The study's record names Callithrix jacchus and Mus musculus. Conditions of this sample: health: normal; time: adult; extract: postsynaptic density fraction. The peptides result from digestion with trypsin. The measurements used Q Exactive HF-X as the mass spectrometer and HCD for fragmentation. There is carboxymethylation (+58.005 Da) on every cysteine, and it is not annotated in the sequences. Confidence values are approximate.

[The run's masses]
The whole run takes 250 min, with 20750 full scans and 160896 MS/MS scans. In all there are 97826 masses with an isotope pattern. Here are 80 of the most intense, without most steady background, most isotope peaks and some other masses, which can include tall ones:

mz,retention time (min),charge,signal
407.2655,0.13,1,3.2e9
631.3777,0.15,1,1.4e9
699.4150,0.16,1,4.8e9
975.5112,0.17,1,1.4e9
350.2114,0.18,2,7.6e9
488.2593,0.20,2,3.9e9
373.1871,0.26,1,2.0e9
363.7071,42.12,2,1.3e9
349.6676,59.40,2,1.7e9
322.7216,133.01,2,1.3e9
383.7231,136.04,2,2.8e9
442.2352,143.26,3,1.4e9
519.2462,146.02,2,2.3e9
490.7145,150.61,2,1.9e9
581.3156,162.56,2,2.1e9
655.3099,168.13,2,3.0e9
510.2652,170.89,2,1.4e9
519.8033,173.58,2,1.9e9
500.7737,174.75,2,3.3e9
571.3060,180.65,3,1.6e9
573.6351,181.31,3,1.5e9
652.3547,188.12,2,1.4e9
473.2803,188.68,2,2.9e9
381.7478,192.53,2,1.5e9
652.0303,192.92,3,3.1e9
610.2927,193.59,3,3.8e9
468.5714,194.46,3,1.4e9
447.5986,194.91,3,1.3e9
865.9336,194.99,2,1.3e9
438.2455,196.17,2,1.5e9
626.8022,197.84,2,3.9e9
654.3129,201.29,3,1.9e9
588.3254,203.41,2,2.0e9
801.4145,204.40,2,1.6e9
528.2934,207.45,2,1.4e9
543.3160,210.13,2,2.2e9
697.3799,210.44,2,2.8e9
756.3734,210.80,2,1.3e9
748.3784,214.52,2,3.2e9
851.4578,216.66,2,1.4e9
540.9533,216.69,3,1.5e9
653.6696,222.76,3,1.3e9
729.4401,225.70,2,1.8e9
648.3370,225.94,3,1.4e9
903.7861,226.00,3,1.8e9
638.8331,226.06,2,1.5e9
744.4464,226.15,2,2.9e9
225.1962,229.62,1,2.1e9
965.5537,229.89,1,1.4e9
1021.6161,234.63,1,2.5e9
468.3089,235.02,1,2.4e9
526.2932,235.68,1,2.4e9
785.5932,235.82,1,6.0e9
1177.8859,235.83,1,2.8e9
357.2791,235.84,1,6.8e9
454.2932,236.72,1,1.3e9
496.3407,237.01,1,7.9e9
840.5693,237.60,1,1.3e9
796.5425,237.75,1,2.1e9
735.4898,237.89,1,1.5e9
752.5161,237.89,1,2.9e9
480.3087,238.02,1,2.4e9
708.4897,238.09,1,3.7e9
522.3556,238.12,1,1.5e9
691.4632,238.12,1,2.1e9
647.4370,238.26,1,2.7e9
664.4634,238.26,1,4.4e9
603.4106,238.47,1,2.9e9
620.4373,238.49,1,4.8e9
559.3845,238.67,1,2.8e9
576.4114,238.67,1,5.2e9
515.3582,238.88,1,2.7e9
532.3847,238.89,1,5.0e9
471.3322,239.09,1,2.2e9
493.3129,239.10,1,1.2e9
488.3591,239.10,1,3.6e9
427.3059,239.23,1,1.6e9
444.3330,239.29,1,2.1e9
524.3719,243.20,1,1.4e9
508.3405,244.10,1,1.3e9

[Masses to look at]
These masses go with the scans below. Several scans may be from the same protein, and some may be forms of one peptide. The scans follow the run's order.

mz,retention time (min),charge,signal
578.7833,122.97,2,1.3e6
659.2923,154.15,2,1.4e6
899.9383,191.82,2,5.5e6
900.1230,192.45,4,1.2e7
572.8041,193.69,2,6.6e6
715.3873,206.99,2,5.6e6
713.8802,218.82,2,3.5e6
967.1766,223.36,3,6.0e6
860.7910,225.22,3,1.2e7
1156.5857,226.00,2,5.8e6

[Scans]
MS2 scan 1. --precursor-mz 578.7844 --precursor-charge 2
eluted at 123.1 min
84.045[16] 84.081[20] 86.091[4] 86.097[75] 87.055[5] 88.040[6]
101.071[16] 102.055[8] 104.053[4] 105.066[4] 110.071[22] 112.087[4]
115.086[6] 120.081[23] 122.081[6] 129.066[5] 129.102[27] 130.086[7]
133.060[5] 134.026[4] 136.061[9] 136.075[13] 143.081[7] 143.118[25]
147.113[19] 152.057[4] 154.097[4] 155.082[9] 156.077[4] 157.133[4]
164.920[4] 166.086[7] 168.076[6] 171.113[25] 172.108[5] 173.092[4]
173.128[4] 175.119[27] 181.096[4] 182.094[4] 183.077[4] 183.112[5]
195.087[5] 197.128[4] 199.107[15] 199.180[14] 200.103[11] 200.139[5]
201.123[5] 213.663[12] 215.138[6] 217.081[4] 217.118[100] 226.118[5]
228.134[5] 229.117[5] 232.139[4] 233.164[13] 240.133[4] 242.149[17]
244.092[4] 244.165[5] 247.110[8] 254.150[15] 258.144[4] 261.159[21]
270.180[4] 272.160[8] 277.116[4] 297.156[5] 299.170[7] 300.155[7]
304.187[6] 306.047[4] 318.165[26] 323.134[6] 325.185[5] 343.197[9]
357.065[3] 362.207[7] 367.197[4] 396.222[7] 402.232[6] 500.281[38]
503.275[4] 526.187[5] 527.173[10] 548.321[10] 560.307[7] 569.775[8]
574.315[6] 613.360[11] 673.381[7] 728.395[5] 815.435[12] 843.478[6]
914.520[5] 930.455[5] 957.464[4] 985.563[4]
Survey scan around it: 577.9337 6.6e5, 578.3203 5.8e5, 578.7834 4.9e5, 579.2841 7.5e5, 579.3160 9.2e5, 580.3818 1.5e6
Explained peaks: 175.119 is y1, 500.281 is y4, 613.360 is y5, 728.395 is y6, 957.464 is y8, 200.103 is b2, 182.094 is b2-H2O, 183.077 is b2-NH3, 526.187 is b5-H2O, 527.173 is b5-NH3, 101.071 is a1, 172.108 is a2, 569.775 is precursor-H2O^2+, 84.045 is imm Q-NH3, 86.097 is imm L/I, 87.055 is imm N, 88.040 is imm D, 112.087 is imm R-NH3
What it could be:
  QADNDIPLDR	99%
From: Large ribosomal subunit protein mL62 (ICT1, F7HPD3)

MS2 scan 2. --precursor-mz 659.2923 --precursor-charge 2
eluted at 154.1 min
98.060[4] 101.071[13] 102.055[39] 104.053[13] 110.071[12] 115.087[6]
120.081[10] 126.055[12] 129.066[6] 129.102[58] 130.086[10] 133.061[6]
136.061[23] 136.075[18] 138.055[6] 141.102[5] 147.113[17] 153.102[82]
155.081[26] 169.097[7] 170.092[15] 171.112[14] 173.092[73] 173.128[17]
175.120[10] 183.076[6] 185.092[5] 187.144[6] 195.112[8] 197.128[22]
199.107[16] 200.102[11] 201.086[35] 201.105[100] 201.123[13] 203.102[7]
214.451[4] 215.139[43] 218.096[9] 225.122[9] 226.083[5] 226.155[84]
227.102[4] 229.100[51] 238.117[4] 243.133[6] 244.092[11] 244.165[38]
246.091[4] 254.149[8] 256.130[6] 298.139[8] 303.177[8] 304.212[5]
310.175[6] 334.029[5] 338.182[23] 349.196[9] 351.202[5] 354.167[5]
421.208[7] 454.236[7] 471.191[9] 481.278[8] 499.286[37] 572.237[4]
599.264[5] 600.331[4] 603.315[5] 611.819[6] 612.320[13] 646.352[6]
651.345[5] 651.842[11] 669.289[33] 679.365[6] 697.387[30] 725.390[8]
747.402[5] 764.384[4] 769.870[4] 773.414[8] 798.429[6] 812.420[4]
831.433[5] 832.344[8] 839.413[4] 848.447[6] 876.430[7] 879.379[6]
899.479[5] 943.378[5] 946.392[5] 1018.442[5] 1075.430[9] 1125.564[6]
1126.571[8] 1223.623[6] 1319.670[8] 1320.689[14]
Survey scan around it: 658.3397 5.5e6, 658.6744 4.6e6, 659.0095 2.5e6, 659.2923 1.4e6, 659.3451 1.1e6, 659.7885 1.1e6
Explained peaks: 147.113 is y1, 310.175 is y2, 471.191 is y3, 572.237 is y4, 669.289 is y5, 832.344 is y6, 946.392 is y7, 1075.430 is y8, 243.133 is b2, 129.102 is y1-H2O, 130.086 is y1-NH3, 225.122 is b2-H2O, 354.167 is b3-H2O, 102.055 is a1, 215.139 is a2, 136.075 is imm Y
What it could be:
  EIENYPTCYK	90%
From: Gamma-soluble NSF attachment protein (Napg, Q9CWZ7, Mus musculus)
Probable co-eluting peptide: AEPMPKPPPETTPTPGTPK, 3+, precursor 658.34. Ions: 201.086 is b2, 244.165 is y2, 298.139 is b3, 499.286 is y5, 600.331 is y6, 697.387 is y7, 798.429 is y8, 899.479 is y9

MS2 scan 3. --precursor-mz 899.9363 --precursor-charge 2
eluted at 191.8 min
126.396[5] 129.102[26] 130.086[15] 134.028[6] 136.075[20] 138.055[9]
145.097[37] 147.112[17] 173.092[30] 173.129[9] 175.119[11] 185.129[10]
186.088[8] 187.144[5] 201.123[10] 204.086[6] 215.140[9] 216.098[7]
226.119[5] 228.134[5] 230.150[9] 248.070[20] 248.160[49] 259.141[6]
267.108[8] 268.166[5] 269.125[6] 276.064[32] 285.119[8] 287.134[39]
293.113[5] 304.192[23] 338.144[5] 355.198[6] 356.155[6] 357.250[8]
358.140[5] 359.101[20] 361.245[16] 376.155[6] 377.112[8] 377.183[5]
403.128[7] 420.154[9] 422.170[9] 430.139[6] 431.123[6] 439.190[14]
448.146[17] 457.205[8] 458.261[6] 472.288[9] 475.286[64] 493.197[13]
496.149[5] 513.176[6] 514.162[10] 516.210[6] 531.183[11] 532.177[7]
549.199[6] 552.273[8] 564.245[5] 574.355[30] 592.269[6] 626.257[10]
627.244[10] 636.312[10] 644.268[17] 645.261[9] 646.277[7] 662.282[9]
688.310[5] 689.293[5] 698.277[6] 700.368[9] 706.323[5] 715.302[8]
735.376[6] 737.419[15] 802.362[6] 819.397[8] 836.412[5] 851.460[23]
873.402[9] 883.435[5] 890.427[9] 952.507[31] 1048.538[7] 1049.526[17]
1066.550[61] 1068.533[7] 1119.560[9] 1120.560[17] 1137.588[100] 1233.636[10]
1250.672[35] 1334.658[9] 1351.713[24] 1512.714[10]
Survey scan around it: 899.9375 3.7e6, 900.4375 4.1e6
Explained peaks: 147.112 is y1, 248.160 is y2, 361.245 is y3, 475.286 is y4, 574.355 is y5, 737.419 is y6, 851.460 is y7, 952.507 is y8, 1066.550 is y9, 1137.588 is y10, 1250.672 is y11, 1351.713 is y12, 173.092 is b2, 287.134 is b3, 448.146 is b4, 549.199 is b5, 662.282 is b6, 129.102 is y1-H2O, 130.086 is y1-NH3, 230.150 is y2-H2O, 458.261 is y4-NH3, 1048.538 is y9-H2O, 1049.526 is y9-NH3, 1120.560 is y10-NH3, 1233.636 is y11-NH3, 269.125 is b3-H2O, 430.139 is b4-H2O, 431.123 is b4-NH3, 531.183 is b5-H2O, 644.268 is b6-H2O, 715.302 is b7-H2O, 145.097 is a2, 259.141 is a3, 420.154 is a4, 185.129 is internal LA, 186.088 is internal AN, 187.144 is internal TL-CO, 215.140 is internal TL, 216.098 is internal NT, 228.134 is internal NI, 248.070 is internal NC-CO, 276.064 is internal NC, 358.140 is internal CTL-H2O, 359.101 is internal NCT-H2O, 376.155 is internal CTL, 377.112 is internal NCT, 377.183 is internal NYV, 136.075 is imm Y
What it could be:
  TANCTLANTNYVNITK	99%
From: Potassium voltage-gated channel subfamily A member 2 (KCNA2, U3C320)

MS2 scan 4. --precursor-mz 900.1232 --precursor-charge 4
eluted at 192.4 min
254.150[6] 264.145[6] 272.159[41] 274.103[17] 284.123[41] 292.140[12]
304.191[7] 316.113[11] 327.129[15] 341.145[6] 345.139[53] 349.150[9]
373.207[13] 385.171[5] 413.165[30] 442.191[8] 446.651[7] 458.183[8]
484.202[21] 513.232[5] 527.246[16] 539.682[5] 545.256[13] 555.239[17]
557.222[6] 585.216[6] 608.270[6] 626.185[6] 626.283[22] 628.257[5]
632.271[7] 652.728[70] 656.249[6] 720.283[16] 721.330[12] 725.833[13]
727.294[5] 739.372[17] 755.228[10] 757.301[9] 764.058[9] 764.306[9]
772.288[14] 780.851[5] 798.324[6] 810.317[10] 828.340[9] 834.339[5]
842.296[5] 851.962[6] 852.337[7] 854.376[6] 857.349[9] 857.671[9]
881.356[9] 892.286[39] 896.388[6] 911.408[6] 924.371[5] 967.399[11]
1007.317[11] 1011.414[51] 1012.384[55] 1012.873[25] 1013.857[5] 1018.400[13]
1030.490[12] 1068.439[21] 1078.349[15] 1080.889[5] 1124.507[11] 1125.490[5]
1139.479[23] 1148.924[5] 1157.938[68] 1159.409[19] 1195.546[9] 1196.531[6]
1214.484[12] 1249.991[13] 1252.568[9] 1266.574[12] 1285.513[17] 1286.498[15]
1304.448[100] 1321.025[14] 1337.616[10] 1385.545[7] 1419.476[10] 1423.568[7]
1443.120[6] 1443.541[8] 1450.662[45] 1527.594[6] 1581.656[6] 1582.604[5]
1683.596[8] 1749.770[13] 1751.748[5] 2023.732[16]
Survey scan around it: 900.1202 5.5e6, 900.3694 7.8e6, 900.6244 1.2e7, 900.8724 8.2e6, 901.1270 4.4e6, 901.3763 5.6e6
Explained peaks: 626.185 is y4, 755.228 is y5, 892.286 is y6, 446.651 is y6^2+, 1007.317 is y7, 1078.349 is y8, 539.682 is y8^2+, 1304.448 is y10, 652.728 is y10^2+, 1419.476 is y11, 1683.596 is y13, 842.296 is y13^2+, 2023.732 is y16, 1012.384 is y16^2+, 1080.889 is y17^2+, 1157.938 is y19^2+, 772.288 is y19^3+, 1214.484 is y20^2+, 1249.991 is y21^2+, 1285.513 is y22^2+, 857.349 is y22^3+, 1321.025 is y23^2+, 1385.545 is y24^2+, 1018.400 is y27^3+, 272.159 is b3, 373.207 is b4, 545.256 is b6, 1148.924 is y19-H2O^2+, 254.150 is b3-H2O, 527.246 is b6-H2O, 274.103 is internal TGD, 284.123 is internal DPA, 292.140 is internal PGH, 316.113 is internal ADE, 327.129 is internal QDT-H2O, 341.145 is internal PQD, 345.139 is internal QDT, 413.165 is internal PADE, 442.191 is internal PQDT, 484.202 is internal PADEA, 555.239 is internal PADEAA, 720.283 is internal PQDTYD
What it could be:
  TVATGDPADEAAALPGHPQDTYDPEADHECCER	99%
From: Potassium voltage-gated channel subfamily A member 2 (KCNA2, U3C320)

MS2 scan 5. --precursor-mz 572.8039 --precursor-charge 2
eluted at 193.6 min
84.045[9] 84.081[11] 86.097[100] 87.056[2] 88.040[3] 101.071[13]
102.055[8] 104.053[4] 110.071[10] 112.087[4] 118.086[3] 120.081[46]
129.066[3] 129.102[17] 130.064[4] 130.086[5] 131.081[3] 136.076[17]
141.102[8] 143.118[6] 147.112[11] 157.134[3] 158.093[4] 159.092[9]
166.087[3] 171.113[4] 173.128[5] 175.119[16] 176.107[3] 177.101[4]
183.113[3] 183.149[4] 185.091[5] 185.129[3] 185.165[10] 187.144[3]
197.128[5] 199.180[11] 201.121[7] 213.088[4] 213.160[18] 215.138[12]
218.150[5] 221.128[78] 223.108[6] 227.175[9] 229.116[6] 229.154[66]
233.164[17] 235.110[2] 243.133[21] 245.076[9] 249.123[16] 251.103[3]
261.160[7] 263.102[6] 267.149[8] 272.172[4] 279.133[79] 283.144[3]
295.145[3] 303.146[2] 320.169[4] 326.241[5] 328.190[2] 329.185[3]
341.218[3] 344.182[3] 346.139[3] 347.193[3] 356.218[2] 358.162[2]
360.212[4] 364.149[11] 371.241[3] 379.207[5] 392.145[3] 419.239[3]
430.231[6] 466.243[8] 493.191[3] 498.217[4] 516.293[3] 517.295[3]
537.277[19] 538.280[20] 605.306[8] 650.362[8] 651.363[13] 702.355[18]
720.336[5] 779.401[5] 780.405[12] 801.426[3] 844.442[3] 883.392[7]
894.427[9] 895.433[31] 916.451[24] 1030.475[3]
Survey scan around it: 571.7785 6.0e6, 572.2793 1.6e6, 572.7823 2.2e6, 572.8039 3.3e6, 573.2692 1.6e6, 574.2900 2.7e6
Explained peaks: 229.154 is y2, 344.182 is y3, 320.169 is b2, 419.239 is b3, 516.293 is b4, 702.355 is b6, 801.426 is b7, 916.451 is b8, 303.146 is b2-NH3, 498.217 is internal PADVD, 86.097 is imm L/I, 88.040 is imm D, 112.087 is imm R-NH3, 136.076 is imm Y
What it could be:
  YRVPADVDPL	98%
From: Alpha-crystallin B chain (CRYAB, A0A2R8P261)

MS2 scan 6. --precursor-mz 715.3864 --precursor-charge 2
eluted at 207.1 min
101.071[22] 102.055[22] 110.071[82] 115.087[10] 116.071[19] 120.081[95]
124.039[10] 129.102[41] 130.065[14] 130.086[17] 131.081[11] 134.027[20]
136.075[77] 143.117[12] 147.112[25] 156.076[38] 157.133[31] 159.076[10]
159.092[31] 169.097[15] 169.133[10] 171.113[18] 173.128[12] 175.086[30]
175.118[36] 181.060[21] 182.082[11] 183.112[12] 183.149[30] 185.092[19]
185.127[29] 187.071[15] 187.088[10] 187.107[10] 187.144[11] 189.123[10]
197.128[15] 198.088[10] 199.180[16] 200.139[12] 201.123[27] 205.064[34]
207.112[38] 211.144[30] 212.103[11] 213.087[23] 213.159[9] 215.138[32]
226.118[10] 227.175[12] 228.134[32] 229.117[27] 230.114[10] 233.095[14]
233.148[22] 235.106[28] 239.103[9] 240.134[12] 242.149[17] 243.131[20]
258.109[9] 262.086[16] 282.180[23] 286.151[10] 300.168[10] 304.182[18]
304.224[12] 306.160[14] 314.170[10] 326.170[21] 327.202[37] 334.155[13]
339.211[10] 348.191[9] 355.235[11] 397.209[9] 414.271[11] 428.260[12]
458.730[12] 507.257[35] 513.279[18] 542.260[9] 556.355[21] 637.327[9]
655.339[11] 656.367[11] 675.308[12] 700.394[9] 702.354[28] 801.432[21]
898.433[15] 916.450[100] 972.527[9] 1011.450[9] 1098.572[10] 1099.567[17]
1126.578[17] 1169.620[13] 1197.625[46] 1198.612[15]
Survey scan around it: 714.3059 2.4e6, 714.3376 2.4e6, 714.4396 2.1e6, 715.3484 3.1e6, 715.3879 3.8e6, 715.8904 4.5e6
Compared with scan 5, the neutral mass is about 285.16 Da heavier. The peaks in common include that scan's b6, b7 and b8.
Explained peaks: 233.148 is y2, 304.182 is y3, 702.354 is b6, 801.432 is b7, 916.450 is b8, 458.730 is b8^2+, 507.257 is b9^2+, 1126.578 is b10, 1197.625 is b11, 102.055 is y1-H2O, 215.138 is y2-H2O, 898.433 is b8-H2O, 282.180 is internal PLA, 326.170 is internal DPL, 397.209 is internal DPLA, 136.075 is imm Y
What it could be:
  YRVPADVDPLAIT	99%
From: Alpha-crystallin B chain (CRYAB, A0A2R8P261)

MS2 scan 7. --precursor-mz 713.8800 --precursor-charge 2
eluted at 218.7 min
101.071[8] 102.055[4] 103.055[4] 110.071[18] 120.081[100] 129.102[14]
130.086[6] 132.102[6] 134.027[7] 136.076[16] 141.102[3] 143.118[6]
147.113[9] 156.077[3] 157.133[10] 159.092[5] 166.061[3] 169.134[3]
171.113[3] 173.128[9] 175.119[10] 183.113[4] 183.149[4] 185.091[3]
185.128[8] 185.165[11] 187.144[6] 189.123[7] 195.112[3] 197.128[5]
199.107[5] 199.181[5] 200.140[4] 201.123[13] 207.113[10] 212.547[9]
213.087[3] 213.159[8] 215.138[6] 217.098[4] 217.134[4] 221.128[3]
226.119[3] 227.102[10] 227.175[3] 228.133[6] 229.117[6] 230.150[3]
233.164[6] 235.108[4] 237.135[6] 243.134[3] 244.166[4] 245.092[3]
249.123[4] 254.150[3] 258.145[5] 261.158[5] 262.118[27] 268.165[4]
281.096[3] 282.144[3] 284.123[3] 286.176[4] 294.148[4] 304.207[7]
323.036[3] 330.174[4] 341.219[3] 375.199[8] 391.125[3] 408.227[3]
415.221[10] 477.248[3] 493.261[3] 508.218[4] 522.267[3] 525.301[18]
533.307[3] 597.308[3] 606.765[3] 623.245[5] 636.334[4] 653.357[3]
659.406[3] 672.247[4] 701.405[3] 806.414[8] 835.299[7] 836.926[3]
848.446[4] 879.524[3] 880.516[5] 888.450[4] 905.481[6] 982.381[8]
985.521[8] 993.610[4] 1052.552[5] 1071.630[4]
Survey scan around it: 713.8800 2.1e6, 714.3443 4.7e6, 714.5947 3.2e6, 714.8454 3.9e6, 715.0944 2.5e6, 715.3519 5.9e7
Explained peaks: 147.113 is y1, 261.158 is y2, 408.227 is y3, 806.414 is y7, 1052.552 is y9, 262.118 is b2, 375.199 is b3, 522.267 is b4, 905.481 is b8, 129.102 is y1-H2O, 130.086 is y1-NH3, 245.092 is b2-NH3, 888.450 is b8-NH3, 120.081 is imm F
What it could be:
  FNLFVGNLNFNK	99%
From: Nucleolin (NCL, U3EBK8)

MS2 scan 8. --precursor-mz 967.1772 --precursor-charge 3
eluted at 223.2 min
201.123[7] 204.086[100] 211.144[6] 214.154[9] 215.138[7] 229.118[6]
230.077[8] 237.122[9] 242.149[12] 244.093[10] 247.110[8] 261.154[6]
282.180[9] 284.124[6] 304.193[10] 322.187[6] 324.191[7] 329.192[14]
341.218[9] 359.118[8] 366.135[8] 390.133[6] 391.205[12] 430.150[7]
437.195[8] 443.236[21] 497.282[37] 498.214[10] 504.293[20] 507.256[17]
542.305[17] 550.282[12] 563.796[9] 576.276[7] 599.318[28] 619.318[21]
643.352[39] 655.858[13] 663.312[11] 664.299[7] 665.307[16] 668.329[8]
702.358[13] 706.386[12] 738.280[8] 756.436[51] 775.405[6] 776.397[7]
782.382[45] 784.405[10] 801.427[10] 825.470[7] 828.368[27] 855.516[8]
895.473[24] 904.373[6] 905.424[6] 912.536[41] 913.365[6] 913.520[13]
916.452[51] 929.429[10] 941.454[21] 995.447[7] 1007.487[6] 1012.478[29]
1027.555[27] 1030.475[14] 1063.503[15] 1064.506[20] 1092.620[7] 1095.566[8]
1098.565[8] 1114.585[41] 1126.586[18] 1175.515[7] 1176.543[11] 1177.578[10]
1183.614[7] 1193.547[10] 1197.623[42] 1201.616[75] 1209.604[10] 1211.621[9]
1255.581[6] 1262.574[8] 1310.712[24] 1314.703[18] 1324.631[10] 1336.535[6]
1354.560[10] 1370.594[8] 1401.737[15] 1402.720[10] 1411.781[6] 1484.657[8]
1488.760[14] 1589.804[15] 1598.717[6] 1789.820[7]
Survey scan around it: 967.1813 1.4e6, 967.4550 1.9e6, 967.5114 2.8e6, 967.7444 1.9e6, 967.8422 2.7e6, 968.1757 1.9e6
Compared with scan 6, the neutral mass is about 1469.75 Da heavier. Recurring here: that scan's b6, b7, b8, b9^2+, b10 and b11.
Explained peaks: 329.192 is y3, 443.236 is y4, 542.305 is y5, 643.352 is y6, 756.436 is y7, 912.536 is y9, 1027.555 is y10, 1114.585 is y11, 1201.616 is y12, 1314.703 is y13, 1401.737 is y14, 1488.760 is y15, 1589.804 is y16, 702.358 is b6, 801.427 is b7, 916.452 is b8, 507.256 is b9^2+, 1126.586 is b10, 563.796 is b10^2+, 1197.623 is b11, 599.318 is b11^2+, 1310.712 is b12, 655.858 is b12^2+, 706.386 is b13^2+, 1183.614 is y12-H2O, 784.405 is b7-NH3, 201.123 is internal SL, 211.144 is internal PL, 215.138 is internal IT, 282.180 is internal PLA, 284.124 is internal PAD
What it could be:
  YRVPADVDPLAITSSLSSDGVLTVNGPR	99%
From: Alpha-crystallin B chain (CRYAB, A0A2R8P261)

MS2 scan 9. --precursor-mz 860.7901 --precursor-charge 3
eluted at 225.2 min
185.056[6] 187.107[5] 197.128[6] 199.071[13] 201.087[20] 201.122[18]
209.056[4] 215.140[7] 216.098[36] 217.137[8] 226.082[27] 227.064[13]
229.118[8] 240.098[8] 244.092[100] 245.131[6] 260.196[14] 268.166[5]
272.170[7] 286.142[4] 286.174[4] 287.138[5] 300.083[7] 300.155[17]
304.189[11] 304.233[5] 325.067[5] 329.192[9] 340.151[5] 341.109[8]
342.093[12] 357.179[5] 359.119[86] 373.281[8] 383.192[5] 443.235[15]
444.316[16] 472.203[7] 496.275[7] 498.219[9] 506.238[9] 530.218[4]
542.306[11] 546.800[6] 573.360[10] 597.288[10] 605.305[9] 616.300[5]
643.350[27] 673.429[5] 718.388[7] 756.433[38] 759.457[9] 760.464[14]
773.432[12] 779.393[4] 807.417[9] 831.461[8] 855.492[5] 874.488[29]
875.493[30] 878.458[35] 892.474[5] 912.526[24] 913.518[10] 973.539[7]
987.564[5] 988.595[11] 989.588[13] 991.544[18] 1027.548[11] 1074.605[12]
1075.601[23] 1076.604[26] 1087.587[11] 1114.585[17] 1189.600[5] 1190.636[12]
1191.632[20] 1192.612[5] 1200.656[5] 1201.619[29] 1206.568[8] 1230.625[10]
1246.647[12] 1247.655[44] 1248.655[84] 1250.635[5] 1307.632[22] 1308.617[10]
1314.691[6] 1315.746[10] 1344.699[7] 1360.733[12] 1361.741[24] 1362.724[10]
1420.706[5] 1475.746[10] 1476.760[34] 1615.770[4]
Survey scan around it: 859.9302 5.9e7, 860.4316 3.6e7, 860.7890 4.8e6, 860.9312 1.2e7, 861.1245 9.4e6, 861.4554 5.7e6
Against scan 8, the neutral mass is about 319.16 Da lighter. The peaks in common include scan 8's y5, y6, y7, y9, y10, y11, y12 and y13. Shifted by that mass: that scan's b6 to 383.192 (b4 here), b8 to 597.288 (b6 here), b10 to 807.417 (b8 here), b11 to 878.458 (b9 here), b12 to 991.544 (b10 here).
Explained peaks: 272.170 is y2, 329.192 is y3, 443.235 is y4, 542.306 is y5, 643.350 is y6, 756.433 is y7, 855.492 is y8, 912.526 is y9, 1027.548 is y10, 1114.585 is y11, 1201.619 is y12, 1314.691 is y13, 1192.612 is y24^2+, 197.128 is b2, 268.166 is b3, 383.192 is b4, 597.288 is b6, 807.417 is b8, 878.458 is b9, 991.544 is b10, 973.539 is b10-H2O, 1248.655 is b13-H2O, 1361.741 is b14-H2O, 286.142 is internal ADV, 286.174 is internal AIT, 498.219 is internal PADVD
What it could be:
  VPADVDPLAITSSLSSDGVLTVNGPR	99%
From: Alpha-crystallin B chain (CRYAB, A0A2R8P261)

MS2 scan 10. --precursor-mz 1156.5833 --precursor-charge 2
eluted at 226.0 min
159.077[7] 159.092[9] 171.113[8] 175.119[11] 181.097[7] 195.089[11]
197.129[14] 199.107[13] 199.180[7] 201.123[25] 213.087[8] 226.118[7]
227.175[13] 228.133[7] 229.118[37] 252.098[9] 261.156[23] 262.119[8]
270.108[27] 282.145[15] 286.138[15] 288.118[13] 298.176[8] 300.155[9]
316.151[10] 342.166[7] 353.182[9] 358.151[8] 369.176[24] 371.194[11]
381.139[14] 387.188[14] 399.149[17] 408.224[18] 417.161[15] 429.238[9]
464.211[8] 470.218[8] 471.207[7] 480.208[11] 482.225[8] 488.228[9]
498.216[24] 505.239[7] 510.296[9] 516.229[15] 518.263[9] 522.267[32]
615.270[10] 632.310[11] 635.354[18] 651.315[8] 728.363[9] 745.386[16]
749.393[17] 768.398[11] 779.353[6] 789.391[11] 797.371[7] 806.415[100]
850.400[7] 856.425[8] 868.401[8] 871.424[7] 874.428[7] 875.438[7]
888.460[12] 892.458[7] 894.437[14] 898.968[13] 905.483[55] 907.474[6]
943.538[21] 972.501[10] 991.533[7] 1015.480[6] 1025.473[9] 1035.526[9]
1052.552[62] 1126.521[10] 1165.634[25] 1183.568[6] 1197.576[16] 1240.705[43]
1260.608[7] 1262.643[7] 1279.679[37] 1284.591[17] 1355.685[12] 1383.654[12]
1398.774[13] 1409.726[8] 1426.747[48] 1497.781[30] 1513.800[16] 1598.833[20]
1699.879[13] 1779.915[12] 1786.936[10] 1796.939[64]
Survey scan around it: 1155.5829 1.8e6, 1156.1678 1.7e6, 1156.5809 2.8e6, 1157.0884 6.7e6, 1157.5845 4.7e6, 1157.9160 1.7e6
Against scan 7, the neutral mass is about 885.41 Da heavier. Shared peaks include scan 7's y2, y3, y7 and y9. Moved by the same mass: that scan's b3 to 1260.608 (b12 here).
Explained peaks: 261.156 is y2, 408.224 is y3, 522.267 is y4, 635.354 is y5, 749.393 is y6, 806.415 is y7, 905.483 is y8, 1052.552 is y9, 1165.634 is y10, 1279.679 is y11, 1426.747 is y12, 1497.781 is y13, 1598.833 is y14, 1699.879 is y15, 1796.939 is y16, 898.968 is y16^2+, 229.118 is b2, 286.138 is b3, 387.188 is b4, 516.229 is b5, 1260.608 is b12, 505.239 is y4-NH3, 789.391 is y7-NH3, 888.460 is y8-NH3, 1035.526 is y9-NH3, 1262.643 is y11-NH3, 1409.726 is y12-NH3, 1779.915 is y16-NH3, 369.176 is b4-H2O, 498.216 is b5-H2O, 797.371 is b8-H2O, 868.401 is b9-H2O, 1015.480 is b10-H2O, 201.123 is a2, 159.077 is internal GT, 171.113 is internal PT-CO, 181.097 is internal PT-H2O, 199.107 is internal PT, 228.133 is internal NL, 262.119 is internal FN, 270.108 is internal EGT-H2O, 282.145 is internal PTT-H2O, 288.118 is internal EGT, 300.155 is internal PTT, 371.194 is internal PTTA, 417.161 is internal EGTE, 518.263 is internal PTTAF
What it could be:
  VEGTEPTTAFNLFVGNLNFNK	99%
From: Nucleolin (NCL, U3EBK8)

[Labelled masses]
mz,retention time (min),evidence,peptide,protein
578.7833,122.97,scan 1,QADNDIPLDR,ICT1
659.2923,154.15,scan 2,EIENYPTCYK,Napg
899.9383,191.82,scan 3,TANCTLANTNYVNITK,KCNA2
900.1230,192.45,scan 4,TVATGDPADEAAALPGHPQDTYDPEADHECCER,KCNA2
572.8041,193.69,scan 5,YRVPADVDPL,CRYAB
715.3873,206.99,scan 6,YRVPADVDPLAIT,CRYAB
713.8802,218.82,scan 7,FNLFVGNLNFNK,NCL
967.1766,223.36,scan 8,YRVPADVDPLAITSSLSSDGVLTVNGPR,CRYAB
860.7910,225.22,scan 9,VPADVDPLAITSSLSSDGVLTVNGPR,CRYAB
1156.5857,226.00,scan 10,VEGTEPTTAFNLFVGNLNFNK,NCL

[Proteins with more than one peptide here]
- Scans 3 and 4: 2 peptides of Potassium voltage-gated channel subfamily A member 2 (KCNA2, U3C320). These scans cover residues 2-34 and 479-494 of its 499 residues.
- Scans 5, 6, 8 and 9: 4 peptides of Alpha-crystallin B chain (CRYAB, A0A2R8P261). These scans cover residues 122-149 of its 175 residues.
- Scans 7 and 10: 2 peptides of Nucleolin (NCL, U3EBK8). These scans cover residues 300-320 of its 712 residues.